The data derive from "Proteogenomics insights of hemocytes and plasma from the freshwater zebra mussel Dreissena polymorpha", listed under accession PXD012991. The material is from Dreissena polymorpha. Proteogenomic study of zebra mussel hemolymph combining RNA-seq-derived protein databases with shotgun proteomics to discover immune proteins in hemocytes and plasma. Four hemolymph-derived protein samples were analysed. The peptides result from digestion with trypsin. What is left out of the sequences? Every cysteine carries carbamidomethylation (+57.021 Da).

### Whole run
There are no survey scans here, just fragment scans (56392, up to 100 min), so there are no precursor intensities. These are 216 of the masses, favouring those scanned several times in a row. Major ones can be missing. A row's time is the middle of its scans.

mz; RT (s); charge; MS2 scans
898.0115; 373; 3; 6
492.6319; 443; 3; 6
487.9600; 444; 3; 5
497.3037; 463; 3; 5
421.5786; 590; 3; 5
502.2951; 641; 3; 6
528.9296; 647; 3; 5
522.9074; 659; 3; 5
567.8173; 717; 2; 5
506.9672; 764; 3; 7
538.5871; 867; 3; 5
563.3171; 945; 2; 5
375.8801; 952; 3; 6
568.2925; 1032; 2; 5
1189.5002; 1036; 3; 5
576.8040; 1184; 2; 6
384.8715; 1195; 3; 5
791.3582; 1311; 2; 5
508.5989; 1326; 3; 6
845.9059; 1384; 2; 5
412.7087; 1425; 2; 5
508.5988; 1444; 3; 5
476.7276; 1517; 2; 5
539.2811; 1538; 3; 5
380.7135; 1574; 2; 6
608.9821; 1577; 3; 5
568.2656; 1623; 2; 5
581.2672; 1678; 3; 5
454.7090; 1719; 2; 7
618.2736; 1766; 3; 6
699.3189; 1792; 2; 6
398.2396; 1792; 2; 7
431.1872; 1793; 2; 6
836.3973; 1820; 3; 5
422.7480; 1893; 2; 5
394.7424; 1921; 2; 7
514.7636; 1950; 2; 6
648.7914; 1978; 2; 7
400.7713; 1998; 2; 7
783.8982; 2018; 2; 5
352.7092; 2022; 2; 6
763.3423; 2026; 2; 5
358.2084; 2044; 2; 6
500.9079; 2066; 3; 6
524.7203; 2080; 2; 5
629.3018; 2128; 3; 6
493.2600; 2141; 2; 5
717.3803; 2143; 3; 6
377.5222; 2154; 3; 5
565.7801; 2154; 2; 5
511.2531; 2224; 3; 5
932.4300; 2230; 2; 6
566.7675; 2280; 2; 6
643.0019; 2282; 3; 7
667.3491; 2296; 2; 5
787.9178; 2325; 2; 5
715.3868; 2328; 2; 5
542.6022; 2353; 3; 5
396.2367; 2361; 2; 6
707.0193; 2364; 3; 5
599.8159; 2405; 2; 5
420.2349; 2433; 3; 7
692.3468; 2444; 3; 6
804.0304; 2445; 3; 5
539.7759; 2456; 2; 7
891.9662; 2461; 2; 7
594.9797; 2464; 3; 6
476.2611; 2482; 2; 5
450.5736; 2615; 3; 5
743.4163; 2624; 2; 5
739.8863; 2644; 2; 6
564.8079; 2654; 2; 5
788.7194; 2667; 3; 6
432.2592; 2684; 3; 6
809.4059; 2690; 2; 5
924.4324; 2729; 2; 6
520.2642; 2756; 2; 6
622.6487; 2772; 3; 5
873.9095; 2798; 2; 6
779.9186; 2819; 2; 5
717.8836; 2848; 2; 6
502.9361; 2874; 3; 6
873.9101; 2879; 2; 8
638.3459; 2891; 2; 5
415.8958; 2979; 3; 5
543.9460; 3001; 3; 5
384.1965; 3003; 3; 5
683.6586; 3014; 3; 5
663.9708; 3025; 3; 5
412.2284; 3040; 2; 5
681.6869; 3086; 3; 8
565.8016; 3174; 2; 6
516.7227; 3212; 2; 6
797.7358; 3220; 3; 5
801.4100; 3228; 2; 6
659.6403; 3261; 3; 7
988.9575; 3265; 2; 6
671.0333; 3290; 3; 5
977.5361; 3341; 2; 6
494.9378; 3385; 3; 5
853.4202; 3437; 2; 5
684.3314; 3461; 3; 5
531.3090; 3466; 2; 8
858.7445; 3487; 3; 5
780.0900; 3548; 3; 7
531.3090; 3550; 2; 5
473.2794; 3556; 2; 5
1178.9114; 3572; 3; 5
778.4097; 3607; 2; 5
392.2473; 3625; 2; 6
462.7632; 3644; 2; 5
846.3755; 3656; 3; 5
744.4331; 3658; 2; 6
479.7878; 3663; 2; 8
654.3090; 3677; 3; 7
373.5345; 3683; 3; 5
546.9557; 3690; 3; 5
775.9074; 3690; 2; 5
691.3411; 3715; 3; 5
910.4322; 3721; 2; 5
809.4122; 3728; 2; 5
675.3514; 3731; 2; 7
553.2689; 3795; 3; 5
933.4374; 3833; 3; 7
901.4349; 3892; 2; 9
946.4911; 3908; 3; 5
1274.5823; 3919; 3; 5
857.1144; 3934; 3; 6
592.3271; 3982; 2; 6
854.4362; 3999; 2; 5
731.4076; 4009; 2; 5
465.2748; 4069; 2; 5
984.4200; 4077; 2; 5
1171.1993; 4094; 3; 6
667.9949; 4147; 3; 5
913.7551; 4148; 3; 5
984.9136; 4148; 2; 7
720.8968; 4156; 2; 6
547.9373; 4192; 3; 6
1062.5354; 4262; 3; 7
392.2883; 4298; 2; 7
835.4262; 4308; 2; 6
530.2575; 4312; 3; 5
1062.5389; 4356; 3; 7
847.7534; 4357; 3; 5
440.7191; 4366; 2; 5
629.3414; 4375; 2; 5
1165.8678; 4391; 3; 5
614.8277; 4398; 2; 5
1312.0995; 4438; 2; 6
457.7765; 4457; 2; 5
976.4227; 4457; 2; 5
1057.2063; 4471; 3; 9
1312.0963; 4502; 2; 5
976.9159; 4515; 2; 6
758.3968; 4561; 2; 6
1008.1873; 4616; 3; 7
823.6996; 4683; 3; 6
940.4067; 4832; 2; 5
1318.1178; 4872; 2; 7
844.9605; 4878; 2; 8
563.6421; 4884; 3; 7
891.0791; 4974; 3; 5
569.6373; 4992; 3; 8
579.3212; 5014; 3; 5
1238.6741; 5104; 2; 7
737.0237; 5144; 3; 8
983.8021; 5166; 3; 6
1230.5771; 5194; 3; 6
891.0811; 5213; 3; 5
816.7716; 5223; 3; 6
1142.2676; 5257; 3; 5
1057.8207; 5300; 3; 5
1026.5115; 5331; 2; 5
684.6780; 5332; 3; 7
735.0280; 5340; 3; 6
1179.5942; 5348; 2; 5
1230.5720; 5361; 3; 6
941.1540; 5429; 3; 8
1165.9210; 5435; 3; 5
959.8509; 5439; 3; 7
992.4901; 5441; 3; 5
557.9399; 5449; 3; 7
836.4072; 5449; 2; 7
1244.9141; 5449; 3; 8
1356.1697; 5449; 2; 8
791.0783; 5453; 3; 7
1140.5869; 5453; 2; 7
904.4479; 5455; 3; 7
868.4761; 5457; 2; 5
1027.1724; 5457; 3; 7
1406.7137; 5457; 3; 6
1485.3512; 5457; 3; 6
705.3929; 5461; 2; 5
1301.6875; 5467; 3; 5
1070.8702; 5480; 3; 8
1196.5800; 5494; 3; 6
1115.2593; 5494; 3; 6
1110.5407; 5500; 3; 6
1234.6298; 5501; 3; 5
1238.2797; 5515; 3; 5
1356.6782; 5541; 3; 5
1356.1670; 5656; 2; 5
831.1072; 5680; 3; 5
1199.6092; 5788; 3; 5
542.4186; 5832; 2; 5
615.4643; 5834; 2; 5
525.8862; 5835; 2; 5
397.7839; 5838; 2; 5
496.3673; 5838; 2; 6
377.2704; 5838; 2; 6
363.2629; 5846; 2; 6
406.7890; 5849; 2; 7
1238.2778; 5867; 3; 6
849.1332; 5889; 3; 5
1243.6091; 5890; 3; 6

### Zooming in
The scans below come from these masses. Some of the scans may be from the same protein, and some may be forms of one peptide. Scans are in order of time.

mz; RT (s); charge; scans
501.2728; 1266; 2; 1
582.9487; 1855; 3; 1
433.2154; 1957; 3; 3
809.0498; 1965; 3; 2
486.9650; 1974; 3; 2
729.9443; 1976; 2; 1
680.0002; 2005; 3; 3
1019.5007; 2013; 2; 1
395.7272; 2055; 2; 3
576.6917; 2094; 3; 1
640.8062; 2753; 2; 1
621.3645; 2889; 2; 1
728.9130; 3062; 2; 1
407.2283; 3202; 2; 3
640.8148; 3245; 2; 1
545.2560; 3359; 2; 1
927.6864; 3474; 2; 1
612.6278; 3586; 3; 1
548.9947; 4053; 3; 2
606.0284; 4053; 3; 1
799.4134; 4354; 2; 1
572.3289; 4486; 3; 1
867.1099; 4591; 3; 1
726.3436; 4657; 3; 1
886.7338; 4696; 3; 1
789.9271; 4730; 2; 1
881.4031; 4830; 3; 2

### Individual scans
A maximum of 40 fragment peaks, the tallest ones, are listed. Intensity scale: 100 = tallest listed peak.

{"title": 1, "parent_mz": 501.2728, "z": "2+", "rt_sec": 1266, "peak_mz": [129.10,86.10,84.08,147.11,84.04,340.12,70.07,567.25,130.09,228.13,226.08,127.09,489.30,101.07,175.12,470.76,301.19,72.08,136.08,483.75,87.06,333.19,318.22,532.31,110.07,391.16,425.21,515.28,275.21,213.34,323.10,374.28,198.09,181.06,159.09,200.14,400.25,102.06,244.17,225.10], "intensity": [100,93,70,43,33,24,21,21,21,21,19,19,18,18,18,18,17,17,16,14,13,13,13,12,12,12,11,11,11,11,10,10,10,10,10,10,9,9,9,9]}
Fragment annotation:
129.10 y1-H2O
86.10 immonium L/I
84.08 immonium K-NH3
147.11 y1
84.04 immonium Q-NH3
340.12 b3-NH3
567.25 b5-H2O
130.09 y1-NH3
226.08 b2-NH3
101.07 a1
301.19 y2-NH3
72.08 immonium V
87.06 immonium N
318.22 y2
532.31 y4
515.28 y4-NH3
400.25 y3-NH3
225.10 b2-H2O
Peptide: QNNIDVK(+43.01)K - 35%

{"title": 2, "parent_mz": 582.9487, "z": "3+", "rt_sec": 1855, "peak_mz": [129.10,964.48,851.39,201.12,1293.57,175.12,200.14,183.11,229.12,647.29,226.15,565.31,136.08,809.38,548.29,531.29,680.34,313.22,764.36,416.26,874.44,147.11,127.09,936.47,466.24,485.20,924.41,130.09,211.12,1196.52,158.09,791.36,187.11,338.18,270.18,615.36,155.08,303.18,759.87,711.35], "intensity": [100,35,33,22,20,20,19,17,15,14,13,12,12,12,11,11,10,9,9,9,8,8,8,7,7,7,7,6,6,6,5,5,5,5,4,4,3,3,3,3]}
Fragment annotation:
201.12 a2
1293.57 y11
175.12 y1
229.12 b2
647.29 y11²⁺
565.31 y4
136.08 immonium Y
809.38 y6
548.29 y4-NH3
680.34 y5
466.24 y3
485.20 int. PGNTD
924.41 y7
1196.52 y10
158.09 y1-NH3
791.36 y6-H2O
338.18 y2
759.87 y13²⁺
Peptide: LDPKPGNTDEDVQYR - 99%

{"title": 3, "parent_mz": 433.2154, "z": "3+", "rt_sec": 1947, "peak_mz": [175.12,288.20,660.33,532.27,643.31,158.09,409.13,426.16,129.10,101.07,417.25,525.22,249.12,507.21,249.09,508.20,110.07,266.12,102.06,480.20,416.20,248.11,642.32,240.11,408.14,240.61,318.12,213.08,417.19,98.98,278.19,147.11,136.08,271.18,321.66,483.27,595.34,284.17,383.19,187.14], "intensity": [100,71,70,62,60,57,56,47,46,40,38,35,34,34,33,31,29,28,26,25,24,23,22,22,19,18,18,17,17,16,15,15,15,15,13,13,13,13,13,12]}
Fragment annotation:
175.12 y1
288.20 y2
660.33 y5
532.27 y4
643.31 y5-NH3
158.09 y1-NH3
409.13 b3-NH3
426.16 b3
101.07 a1
417.25 y3
525.22 b4
507.21 b4-H2O
508.20 b4-NH3
110.07 immonium H
266.12 b2
102.06 immonium E
248.11 b2-H2O
642.32 y5-H2O
408.14 b3-H2O
271.18 y2-NH3
321.66 y5-H2O²⁺
Peptide: QHCVIQDELR - 99%

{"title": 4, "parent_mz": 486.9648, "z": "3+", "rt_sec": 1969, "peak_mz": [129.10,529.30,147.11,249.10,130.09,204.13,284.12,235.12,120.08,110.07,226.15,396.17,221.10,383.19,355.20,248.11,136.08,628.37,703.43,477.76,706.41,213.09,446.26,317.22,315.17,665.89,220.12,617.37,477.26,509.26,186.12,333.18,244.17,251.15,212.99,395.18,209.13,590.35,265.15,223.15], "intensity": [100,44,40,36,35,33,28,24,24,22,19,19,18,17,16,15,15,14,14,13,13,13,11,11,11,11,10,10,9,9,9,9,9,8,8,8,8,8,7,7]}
Fragment annotation:
129.10 y1-H2O
529.30 y5
147.11 y1
130.09 y1-NH3
284.12 int. PDA
110.07 immonium H
226.15 b2
383.19 int. VPDA
628.37 y6
703.43 b6
317.22 y3
665.89 y12²⁺
617.37 y11²⁺
209.13 b2-NH3
590.35 b5
265.15 y5²⁺
Peptide: KPHLNIKVPDAVK - 99%

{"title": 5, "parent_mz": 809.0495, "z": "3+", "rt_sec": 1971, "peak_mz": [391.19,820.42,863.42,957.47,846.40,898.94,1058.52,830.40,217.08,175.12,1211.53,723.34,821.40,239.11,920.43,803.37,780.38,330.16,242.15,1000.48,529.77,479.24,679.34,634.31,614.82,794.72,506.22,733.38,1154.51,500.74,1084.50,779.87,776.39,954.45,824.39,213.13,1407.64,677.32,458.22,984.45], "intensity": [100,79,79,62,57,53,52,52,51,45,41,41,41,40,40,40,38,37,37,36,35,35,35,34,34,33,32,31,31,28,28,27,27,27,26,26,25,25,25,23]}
Fragment annotation: none
Peptide: no confident match

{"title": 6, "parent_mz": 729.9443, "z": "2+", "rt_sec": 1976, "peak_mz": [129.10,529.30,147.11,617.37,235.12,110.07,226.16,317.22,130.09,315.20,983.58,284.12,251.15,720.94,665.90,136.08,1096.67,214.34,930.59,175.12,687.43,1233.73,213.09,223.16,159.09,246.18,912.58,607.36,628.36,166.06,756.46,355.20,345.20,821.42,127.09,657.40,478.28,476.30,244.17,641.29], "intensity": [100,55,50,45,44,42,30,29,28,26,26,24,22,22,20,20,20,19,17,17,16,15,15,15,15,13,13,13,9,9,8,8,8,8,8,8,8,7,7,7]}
Same neutral mass as scan 4, in a different charge state and at about the same time. Shared peaks include scan 4's b2, y1, y3, y5, y6, y11²⁺ and y12²⁺.
Fragment annotation:
129.10 y1-H2O
529.30 y5
147.11 y1
617.37 y11²⁺
235.12 int. PH
110.07 immonium H
226.16 b2
317.22 y3
130.09 y1-NH3
983.58 y9
284.12 int. PDA
251.15 int. HL
720.94 p-H2O²⁺
665.90 y12²⁺
1096.67 y10
930.59 b8
1233.73 y11
213.09 int. PD
223.16 int. HL-CO
246.18 y2
912.58 b8-H2O
607.36 b11²⁺
628.36 y6
756.46 y7
345.20 b3-H2O
478.28 int. HLNI
476.30 b4
Peptide: KPHLNIKVPDAVK - 99%

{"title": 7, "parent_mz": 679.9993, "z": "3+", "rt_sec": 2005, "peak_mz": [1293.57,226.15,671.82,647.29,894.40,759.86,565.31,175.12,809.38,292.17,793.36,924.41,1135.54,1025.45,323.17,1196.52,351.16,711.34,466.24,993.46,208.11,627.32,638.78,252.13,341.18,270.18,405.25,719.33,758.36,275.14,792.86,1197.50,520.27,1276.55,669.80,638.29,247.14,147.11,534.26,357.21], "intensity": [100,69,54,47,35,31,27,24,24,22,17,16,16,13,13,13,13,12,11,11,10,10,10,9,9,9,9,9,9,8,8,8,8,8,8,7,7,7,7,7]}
Relative to scan 2, this peptide measures about 291.15 Da heavier. The peaks in common include scan 2's y3, y4, y6, y7, y10, y11, y11²⁺ and y13²⁺. Shifted by that mass: that scan's b2 to 520.27 (b4 here).
Fragment annotation:
1293.57 y11
226.15 int. PK
647.29 y11²⁺
759.86 y13²⁺
565.31 y4
175.12 y1
809.38 y6
292.17 b2
924.41 y7
1025.45 y8
1196.52 y10
711.34 y12²⁺
466.24 y3
638.78 y11-H2O²⁺ isotope
341.18 int. DPK
405.25 b3
275.14 b2-NH3
520.27 b4
1276.55 y11-NH3
638.29 y11-H2O²⁺
357.21 int. KLD
Peptide: YKLDPKPGNTDEDVQYR - 99%

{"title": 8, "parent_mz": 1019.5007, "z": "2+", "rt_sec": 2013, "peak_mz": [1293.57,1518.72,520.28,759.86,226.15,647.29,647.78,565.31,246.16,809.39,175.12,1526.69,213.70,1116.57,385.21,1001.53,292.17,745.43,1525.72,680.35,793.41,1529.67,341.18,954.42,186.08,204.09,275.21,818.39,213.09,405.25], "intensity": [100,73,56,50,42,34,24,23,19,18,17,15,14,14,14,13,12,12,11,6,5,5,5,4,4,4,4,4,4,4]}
Same neutral mass as scan 7, in a different charge state and at about the same time. The peaks in common include scan 7's b3, b4, y1, y4, y6, y11, y11²⁺ and y13²⁺.
Fragment annotation:
1293.57 y11
1518.72 y13
520.28 b4
759.86 y13²⁺
226.15 int. PK
647.29 y11²⁺
565.31 y4
809.39 y6
175.12 y1
292.17 b2
745.43 b6
341.18 int. DPK
213.09 int. DP
405.25 b3
Peptide: YKLDPKPGNTDEDVQYR - 99%

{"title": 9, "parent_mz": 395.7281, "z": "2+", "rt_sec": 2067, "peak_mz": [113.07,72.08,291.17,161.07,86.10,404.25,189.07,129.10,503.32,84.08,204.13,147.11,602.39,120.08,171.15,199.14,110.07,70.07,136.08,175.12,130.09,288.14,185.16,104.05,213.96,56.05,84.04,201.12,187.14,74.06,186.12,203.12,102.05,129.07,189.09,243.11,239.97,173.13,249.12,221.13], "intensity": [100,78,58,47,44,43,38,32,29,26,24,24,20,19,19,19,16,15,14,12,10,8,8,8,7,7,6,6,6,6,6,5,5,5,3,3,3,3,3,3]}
Fragment annotation:
72.08 immonium V
291.17 y3
161.07 a2
86.10 immonium L/I
404.25 y4
189.07 b2
129.10 y1-H2O
503.32 y5
84.08 immonium K-NH3
204.13 y2
147.11 y1
602.39 y6
171.15 int. VV-CO
199.14 int. VV
130.09 y1-NH3
288.14 b3
104.05 immonium M
201.12 int. IS
186.12 y2-H2O
173.13 int. IS-CO
Peptide: GMVVISGK - 99%

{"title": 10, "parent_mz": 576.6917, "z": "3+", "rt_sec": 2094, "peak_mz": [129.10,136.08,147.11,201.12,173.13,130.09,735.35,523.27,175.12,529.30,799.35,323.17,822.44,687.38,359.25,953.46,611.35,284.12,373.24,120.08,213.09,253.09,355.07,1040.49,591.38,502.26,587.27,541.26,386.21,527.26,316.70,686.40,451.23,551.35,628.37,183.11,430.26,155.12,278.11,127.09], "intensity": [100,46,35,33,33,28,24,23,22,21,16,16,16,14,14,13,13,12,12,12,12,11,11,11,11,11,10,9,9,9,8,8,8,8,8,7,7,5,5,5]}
Compared with scan 6, the neutral mass is about 269.18 Da heavier. The peaks in common include scan 6's y1, y5 and y6.
Fragment annotation:
129.10 y1-H2O
147.11 y1
130.09 y1-NH3
529.30 y5
284.12 int. PDA
373.24 b6²⁺
591.38 b10-H2O²⁺
316.70 b5²⁺
628.37 y6
430.26 b7²⁺
127.09 b2-NH3²⁺
Peptide: LRKPHLNIKVPDAVK - 90%

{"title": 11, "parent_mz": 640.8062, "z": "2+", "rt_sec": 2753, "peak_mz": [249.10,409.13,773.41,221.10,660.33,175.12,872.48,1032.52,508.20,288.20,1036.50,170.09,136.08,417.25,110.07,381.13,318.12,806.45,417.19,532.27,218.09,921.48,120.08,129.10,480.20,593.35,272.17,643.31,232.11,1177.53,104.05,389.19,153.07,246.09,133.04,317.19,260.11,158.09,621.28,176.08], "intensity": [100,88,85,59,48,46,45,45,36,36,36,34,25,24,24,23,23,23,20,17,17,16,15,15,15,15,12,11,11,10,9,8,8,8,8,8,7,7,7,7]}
Compared with scan 3, the neutral mass is about 17.03 Da lighter. The peaks in common include scan 3's y1, y2, y3, y4 and y5. Shifted by that mass: scan 3's b2 to 249.10, b3 to 409.13, b4 to 508.20.
Fragment annotation:
249.10 b2
409.13 b3
773.41 y6
221.10 a2
660.33 y5
175.12 y1
872.48 y7
1032.52 y8
508.20 b4
288.20 y2
417.25 y3
110.07 immonium H
381.13 a3
532.27 y4
480.20 a4
643.31 y5-NH3
232.11 int. CV-CO
133.04 immonium C(cam)
260.11 int. CV
158.09 y1-NH3
621.28 b5
Peptide: (-17.03)-QHCVIQDELR - 99%
Probably co-isolated: NMDDGGVYIAAR [z=2] - b2 246.09, y3 317.19, y8 806.45, y9 921.48, y10 1036.50

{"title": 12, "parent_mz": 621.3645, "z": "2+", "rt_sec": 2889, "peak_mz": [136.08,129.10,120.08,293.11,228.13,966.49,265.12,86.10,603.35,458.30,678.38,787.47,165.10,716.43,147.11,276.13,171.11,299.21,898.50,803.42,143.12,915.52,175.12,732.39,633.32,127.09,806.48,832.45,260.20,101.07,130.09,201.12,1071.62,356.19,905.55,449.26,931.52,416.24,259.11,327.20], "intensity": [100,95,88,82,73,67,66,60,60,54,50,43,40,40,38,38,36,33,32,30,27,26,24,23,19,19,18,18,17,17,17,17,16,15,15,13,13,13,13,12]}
Fragment annotation:
129.10 y1-H2O
228.13 b3
86.10 immonium L/I
603.35 y7
787.47 y9
716.43 y8
147.11 y1
171.11 b2
299.21 a4
898.50 y10-NH3
143.12 a2
915.52 y10
260.20 y2
101.07 immonium Q
130.09 y1-NH3
1071.62 y12
356.19 int. AGVQ
449.26 y10-H2O²⁺
327.20 b4
Peptide: VAGVQALGGTGALK - 99%

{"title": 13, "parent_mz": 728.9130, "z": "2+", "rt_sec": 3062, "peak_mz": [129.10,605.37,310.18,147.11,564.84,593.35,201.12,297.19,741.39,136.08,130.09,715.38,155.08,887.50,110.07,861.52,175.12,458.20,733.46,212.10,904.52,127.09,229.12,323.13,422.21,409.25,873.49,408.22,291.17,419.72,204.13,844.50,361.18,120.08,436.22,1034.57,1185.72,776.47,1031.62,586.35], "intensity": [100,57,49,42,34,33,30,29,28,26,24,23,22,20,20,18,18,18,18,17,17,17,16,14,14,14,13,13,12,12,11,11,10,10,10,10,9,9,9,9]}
Fragment annotation: none
Peptide: unknown

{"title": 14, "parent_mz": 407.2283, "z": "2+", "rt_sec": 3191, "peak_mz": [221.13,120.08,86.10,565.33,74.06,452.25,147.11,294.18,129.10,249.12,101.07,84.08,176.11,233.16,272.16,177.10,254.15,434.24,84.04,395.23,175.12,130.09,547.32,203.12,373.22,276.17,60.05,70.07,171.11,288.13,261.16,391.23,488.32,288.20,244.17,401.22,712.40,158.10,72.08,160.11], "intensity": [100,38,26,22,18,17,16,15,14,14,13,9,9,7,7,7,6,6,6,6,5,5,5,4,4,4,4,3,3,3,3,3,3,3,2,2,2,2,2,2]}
Fragment annotation:
221.13 a2
120.08 immonium F
86.10 immonium L/I
565.33 y5
74.06 a1
452.25 y4
147.11 y1
294.18 y2
129.10 y1-H2O
249.12 b2
84.08 immonium K-NH3
233.16 int. FL-CO
272.16 int. LGT
254.15 int. LGT-H2O
434.24 y4-H2O
395.23 y3
130.09 y1-NH3
547.32 y5-H2O
276.17 y2-H2O
171.11 int. LG
261.16 int. FL
401.22 b4-H2O
712.40 y6
Peptide: TFLGTFK - 99%

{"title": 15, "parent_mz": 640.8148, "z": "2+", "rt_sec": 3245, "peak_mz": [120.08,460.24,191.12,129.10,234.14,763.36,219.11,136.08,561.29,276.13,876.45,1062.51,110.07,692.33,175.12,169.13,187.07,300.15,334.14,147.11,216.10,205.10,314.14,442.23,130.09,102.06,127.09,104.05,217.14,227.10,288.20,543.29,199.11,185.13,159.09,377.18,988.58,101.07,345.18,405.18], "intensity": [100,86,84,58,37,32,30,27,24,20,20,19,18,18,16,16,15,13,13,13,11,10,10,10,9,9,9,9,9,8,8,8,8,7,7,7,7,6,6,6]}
Fragment annotation:
120.08 immonium F
460.24 y4
191.12 a2
129.10 y1-H2O
234.14 y2
763.36 y7
219.11 b2
561.29 y5
276.13 b3
876.45 y8
1062.51 y10
692.33 y6
187.07 int. GE
300.15 int. GEL
334.14 int. FGE
147.11 y1
205.10 int. FG
314.14 int. PES
442.23 y4-H2O
130.09 y1-NH3
102.06 immonium E
104.05 immonium M
227.10 int. PE
199.11 int. TP
185.13 int. LA
377.18 a4
345.18 y3-H2O
405.18 b4
Peptide: AFGELAMTPESK - 99%

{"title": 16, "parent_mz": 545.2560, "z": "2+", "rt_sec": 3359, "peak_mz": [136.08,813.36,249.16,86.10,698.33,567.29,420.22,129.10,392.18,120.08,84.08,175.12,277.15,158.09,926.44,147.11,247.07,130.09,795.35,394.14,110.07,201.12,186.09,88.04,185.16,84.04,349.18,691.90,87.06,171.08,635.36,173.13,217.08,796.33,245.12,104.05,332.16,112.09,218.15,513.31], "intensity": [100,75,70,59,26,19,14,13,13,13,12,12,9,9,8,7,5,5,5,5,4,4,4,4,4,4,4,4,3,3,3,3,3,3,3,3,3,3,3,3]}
Fragment annotation:
136.08 immonium Y
813.36 y7
249.16 a2
86.10 immonium L/I
698.33 y6
567.29 y5
420.22 y4
392.18 b3
120.08 immonium F
175.12 y1
277.15 b2
158.09 y1-NH3
926.44 y8
247.07 int. DM
795.35 y7-H2O
394.14 int. DMF
88.04 immonium D
349.18 y3
796.33 y7-NH3
245.12 y2-NH3
104.05 immonium M
332.16 y3-NH3
112.09 immonium R-NH3
Peptide: YIDMFASSR - 99%

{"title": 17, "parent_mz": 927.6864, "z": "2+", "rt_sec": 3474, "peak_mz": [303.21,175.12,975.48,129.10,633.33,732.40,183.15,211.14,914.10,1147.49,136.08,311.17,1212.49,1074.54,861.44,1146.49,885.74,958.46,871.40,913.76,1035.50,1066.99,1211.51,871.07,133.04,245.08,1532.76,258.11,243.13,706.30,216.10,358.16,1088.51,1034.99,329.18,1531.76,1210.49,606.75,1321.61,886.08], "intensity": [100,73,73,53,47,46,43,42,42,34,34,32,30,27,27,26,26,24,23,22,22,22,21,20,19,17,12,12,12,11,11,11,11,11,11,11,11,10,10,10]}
Fragment annotation: none
Peptide: not identified

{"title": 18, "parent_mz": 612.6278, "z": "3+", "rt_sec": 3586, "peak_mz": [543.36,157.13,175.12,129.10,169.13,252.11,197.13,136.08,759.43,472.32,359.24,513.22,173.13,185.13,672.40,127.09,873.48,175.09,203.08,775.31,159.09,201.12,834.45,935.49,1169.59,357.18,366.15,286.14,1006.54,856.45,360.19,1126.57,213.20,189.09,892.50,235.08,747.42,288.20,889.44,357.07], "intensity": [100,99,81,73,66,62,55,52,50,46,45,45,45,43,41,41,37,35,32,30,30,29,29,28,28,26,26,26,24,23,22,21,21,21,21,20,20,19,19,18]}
Fragment annotation: none
Peptide: no confident match

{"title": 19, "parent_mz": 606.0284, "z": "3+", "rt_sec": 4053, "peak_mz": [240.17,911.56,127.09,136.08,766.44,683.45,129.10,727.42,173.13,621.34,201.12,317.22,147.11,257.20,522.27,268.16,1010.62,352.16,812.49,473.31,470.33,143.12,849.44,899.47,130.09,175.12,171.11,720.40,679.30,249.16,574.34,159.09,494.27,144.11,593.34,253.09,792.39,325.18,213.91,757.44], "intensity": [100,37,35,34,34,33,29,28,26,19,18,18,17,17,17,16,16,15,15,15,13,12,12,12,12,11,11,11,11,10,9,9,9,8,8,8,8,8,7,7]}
Fragment annotation:
911.56 y9
766.44 y15²⁺
683.45 y7
129.10 y1-H2O
317.22 y3
147.11 y1
257.20 a2
268.16 b2-NH3
1010.62 y10
352.16 int. VDH
812.49 y8
473.31 y5
130.09 y1-NH3
574.34 y11²⁺
144.11 a1
325.18 b3-NH3
757.44 y15-H2O²⁺
Peptide: K(+43.01)IGLVDHVVEPIGVGIK - 90%

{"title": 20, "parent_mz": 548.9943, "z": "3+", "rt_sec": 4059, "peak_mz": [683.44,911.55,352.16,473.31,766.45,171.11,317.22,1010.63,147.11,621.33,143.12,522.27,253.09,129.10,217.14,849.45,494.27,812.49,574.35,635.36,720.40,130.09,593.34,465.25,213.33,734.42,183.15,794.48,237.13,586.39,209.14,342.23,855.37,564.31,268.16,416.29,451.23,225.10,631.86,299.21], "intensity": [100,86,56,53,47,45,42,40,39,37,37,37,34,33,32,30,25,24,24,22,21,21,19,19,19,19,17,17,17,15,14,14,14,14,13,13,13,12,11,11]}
Against scan 19, the neutral mass is about 171.10 Da lighter. Shared peaks include that scan's y3, y5, y7, y8, y9, y10, y11²⁺ and y15²⁺.
Fragment annotation:
683.44 y7
911.55 y9
352.16 int. VDH
473.31 y5
766.45 y15²⁺
171.11 b2
317.22 y3
1010.63 y10
147.11 y1
143.12 a2
253.09 int. DH
129.10 y1-H2O
812.49 y8
574.35 y11²⁺
635.36 b6
130.09 y1-NH3
465.25 int. LVDH
734.42 b7
794.48 y8-H2O
237.13 int. HV
586.39 y6
209.14 int. HV-CO
342.23 y7²⁺
268.16 int. PIG
416.29 y4
451.23 int. VDHV
225.10 int. DH-CO
631.86 y12²⁺
299.21 y3-H2O
Peptide: IGLVDHVVEPIGVGIK - 99%

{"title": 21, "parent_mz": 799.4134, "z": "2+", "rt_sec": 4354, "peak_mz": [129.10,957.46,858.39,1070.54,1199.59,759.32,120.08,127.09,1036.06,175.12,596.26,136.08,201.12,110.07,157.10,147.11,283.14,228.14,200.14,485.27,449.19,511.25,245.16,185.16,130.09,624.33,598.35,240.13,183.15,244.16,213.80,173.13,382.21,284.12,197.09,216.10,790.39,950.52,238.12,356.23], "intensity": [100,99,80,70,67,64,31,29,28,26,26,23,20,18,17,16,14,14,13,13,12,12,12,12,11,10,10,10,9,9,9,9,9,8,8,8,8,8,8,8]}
Fragment annotation: none
Peptide: no confident match

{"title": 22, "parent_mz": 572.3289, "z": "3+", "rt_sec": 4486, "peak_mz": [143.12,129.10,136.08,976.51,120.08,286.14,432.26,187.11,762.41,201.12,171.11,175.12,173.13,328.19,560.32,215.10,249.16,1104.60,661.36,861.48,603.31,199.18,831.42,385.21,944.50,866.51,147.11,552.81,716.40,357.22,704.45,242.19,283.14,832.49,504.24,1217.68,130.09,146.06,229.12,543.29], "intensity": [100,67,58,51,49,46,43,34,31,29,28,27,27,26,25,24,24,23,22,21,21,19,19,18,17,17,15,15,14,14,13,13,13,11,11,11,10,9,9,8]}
Fragment annotation:
143.12 a2
976.51 y9
286.14 b3
432.26 y4
187.11 int. DV-CO
762.41 y7
201.12 int. VT
171.11 b2
175.12 y1
173.13 int. VT-CO
328.19 int. IDV
560.32 y5
215.10 int. DV
1104.60 y10
661.36 y6
861.48 y8
385.21 b4
552.81 y10²⁺
357.22 a4
242.19 int. LK
1217.68 y11
229.12 int. ID
543.29 y5-NH3
Peptide: GIDVILKDVTTQGLSR - 99%

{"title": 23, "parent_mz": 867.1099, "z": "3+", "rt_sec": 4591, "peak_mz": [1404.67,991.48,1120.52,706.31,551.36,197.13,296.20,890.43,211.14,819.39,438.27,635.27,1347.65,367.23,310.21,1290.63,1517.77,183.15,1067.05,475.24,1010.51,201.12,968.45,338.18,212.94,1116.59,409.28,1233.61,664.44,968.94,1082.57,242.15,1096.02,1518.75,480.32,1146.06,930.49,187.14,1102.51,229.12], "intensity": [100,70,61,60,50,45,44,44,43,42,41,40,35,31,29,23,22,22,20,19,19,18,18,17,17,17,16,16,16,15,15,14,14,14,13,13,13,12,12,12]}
Fragment annotation:
1404.67 y13
991.48 y8
1120.52 y9
706.31 y5
551.36 b6
197.13 int. PV
296.20 int. PVV
890.43 y7
211.14 b2
819.39 y6
438.27 int. PVVAA
635.27 y4
1347.65 y12
367.23 int. PVVA
310.21 b3
1290.63 y11
1517.77 y14
183.15 a2
475.24 y3
968.45 y18²⁺
338.18 y2
409.28 b4
1233.61 y10
664.44 b7
1082.57 b11
242.15 int. VAA
1096.02 y21²⁺
480.32 b5
1102.51 y9-H2O
Peptide: IPVVAAINGSCLGGGLETALACHYR - 99%

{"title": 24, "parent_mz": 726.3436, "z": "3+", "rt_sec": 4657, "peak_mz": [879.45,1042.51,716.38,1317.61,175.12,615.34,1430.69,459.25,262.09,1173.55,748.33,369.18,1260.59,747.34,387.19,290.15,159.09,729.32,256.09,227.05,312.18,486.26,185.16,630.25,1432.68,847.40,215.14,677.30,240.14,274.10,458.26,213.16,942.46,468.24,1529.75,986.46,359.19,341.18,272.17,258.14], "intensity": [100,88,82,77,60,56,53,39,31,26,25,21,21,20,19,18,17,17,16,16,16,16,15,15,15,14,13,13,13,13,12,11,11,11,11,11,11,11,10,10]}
Fragment annotation:
879.45 y7
1042.51 y8
716.38 y6
1317.61 y11
175.12 y1
615.34 y5
1430.69 y12
459.25 y3
262.09 b2
1173.55 y9
1260.59 y10
747.34 b7
387.19 int. N(+0.98)GTL
729.32 b7-H2O
256.09 int. N(+0.98)GT-H2O
312.18 y2
185.16 int. LV-CO
630.25 b6-H2O
215.14 int. TL
240.14 int. LGS-H2O
274.10 int. N(+0.98)GT
213.16 int. LV
1529.75 y13
986.46 b10-H2O
258.14 int. LGS
Peptide: TCN(+0.98)GTLVLGSMYYTGVFHR - 95%

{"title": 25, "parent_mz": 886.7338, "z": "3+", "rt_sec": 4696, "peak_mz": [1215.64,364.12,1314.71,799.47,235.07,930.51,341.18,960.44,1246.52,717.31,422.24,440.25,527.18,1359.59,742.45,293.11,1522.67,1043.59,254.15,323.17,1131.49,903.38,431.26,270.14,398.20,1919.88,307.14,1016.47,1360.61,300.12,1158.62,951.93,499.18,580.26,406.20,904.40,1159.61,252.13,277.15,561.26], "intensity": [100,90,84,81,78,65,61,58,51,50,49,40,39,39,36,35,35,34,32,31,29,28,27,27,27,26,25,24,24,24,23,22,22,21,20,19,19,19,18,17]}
Fragment annotation:
364.12 b3
235.07 b2
960.44 y16²⁺
1246.52 y10
717.31 y5
527.18 b4
1359.59 y11
1522.67 y12
1131.49 y9
903.38 y7
270.14 int. PAT
398.20 int. PATQ
1919.88 y16
307.14 y2
1016.47 y8
300.12 b3-CH4SO
951.93 y16-NH3²⁺
499.18 a4
580.26 y4
406.20 int. EYI
252.13 int. PAT-H2O
561.26 int. PATQY
Peptide: SM(+15.99)EYIVPATQYLDDLADHCLCK - 99%

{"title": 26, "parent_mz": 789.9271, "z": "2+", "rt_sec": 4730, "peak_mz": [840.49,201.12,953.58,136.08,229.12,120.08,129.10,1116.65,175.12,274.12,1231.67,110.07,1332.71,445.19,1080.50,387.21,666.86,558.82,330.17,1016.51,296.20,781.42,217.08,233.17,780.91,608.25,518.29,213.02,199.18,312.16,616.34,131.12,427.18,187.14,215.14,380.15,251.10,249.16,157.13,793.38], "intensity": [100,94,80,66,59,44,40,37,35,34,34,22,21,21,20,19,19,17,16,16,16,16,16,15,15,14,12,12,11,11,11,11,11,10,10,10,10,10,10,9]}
Fragment annotation: none
Peptide: unassigned

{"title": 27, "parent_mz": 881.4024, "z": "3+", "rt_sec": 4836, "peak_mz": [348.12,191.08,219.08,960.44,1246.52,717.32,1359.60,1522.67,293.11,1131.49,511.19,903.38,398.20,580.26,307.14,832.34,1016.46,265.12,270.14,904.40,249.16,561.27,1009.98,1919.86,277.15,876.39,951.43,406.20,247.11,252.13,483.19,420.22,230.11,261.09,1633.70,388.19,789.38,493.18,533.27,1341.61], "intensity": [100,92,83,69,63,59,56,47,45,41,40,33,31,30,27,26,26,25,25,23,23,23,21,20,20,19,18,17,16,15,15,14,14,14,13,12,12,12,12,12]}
Compared with scan 25, the neutral mass is about 15.99 Da lighter. The peaks in common include scan 25's y7, y8, y9, y10, y11, y12, y16 and y16²⁺. Shifted by that mass: that scan's b2 to 219.08, b3 to 348.12, b4 to 511.19.
Fragment annotation:
348.12 b3
191.08 a2
219.08 b2
960.44 y16²⁺
1246.52 y10
717.32 y5
1359.60 y11
1522.67 y12
293.11 int. EY
1131.49 y9
511.19 b4
903.38 y7
398.20 int. PATQ
580.26 y4
307.14 y2
832.34 y6
1016.46 y8
265.12 int. EY-CO
270.14 int. PAT
249.16 int. YI-CO
561.27 int. PATQY
1009.98 y17²⁺
1919.86 y16
277.15 int. YI
876.39 y14²⁺
951.43 y16-H2O²⁺
406.20 int. EYI
252.13 int. PAT-H2O
483.19 a4
420.22 y3
230.11 int. TQ
261.09 int. ME
1633.70 y13-NH3
388.19 int. EYI-H2O
493.18 b4-H2O
Peptide: SMEYIVPATQYLDDLADHCLCK - 99%

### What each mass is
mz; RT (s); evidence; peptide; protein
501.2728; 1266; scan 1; QNNIDVK(+43.01)K (only a guess); Transglutaminase-like domain-containing protein (A0A9D4DXB5), if the peptide is right
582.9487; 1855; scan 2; LDPKPGNTDEDVQYR; Trifunctional enzyme subunit alpha, mitochondrial (A0A9D3Y5B5)
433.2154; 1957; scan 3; QHCVIQDELR; Transglutaminase-like domain-containing protein (A0A9D4DXB5)
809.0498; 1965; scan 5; unlabelled; -
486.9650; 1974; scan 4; KPHLNIKVPDAVK; Transglutaminase-like domain-containing protein (A0A9D4DXB5)
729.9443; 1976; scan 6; KPHLNIKVPDAVK; Transglutaminase-like domain-containing protein (A0A9D4DXB5)
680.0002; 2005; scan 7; YKLDPKPGNTDEDVQYR; Trifunctional enzyme subunit alpha, mitochondrial (A0A9D3Y5B5)
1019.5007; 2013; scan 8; YKLDPKPGNTDEDVQYR; Trifunctional enzyme subunit alpha, mitochondrial (A0A9D3Y5B5)
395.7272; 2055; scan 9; GMVVISGK; Trifunctional enzyme subunit alpha, mitochondrial (A0A9D3Y5B5)
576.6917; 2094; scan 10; LRKPHLNIKVPDAVK; Transglutaminase-like domain-containing protein (A0A9D4DXB5)
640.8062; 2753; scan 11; (-17.03)-QHCVIQDELR; Transglutaminase-like domain-containing protein (A0A9D4DXB5)
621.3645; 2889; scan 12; VAGVQALGGTGALK; Aspartate aminotransferase (A0A9D4ESB0)
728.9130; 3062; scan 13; unlabelled; -
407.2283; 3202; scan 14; TFLGTFK; Transglutaminase-like domain-containing protein (A0A9D4DXB5)
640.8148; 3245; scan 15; AFGELAMTPESK; Trifunctional enzyme subunit alpha, mitochondrial (A0A9D3Y5B5)
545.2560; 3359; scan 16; YIDMFASSR; Trifunctional enzyme subunit alpha, mitochondrial (A0A9D3Y5B5)
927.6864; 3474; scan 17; unlabelled; -
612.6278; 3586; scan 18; unlabelled; -
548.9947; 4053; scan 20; IGLVDHVVEPIGVGIK; Trifunctional enzyme subunit alpha, mitochondrial (A0A9D3Y5B5)
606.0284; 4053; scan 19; K(+43.01)IGLVDHVVEPIGVGIK; Trifunctional enzyme subunit alpha, mitochondrial (A0A9D3Y5B5)
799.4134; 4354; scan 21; unlabelled; -
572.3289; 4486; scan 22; GIDVILKDVTTQGLSR; Trifunctional enzyme subunit alpha, mitochondrial (A0A9D3Y5B5)
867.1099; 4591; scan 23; IPVVAAINGSCLGGGLETALACHYR; Trifunctional enzyme subunit alpha, mitochondrial (A0A9D3Y5B5)
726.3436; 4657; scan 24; TCN(+0.98)GTLVLGSMYYTGVFHR; Transglutaminase-like domain-containing protein (A0A9D4DXB5)
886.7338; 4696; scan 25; SM(+15.99)EYIVPATQYLDDLADHCLCK; Transglutaminase-like domain-containing protein (A0A9D4DXB5)
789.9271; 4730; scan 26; unlabelled; -
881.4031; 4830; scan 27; SMEYIVPATQYLDDLADHCLCK; Transglutaminase-like domain-containing protein (A0A9D4DXB5)

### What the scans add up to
- Scans 2, 7, 8, 9, 15, 16, 19, 20, 22 and 23: 9 peptides of Trifunctional enzyme subunit alpha, mitochondrial (DPMN_081024, A0A9D3Y5B5). These scans cover residues 90-97, 138-162, 217-233, 272-280, 330-341, 388-403 and 663-679 of its 767 residues.
- Scans 3, 4, 6, 10, 11, 14, 24, 25 and 27: 6 peptides of Transglutaminase-like domain-containing protein (DPMN_169876, A0A9D4DXB5). These scans cover residues 592-610, 629-650, 662-686 and 733-739 of its 771 residues. Scan 1 may belong here too.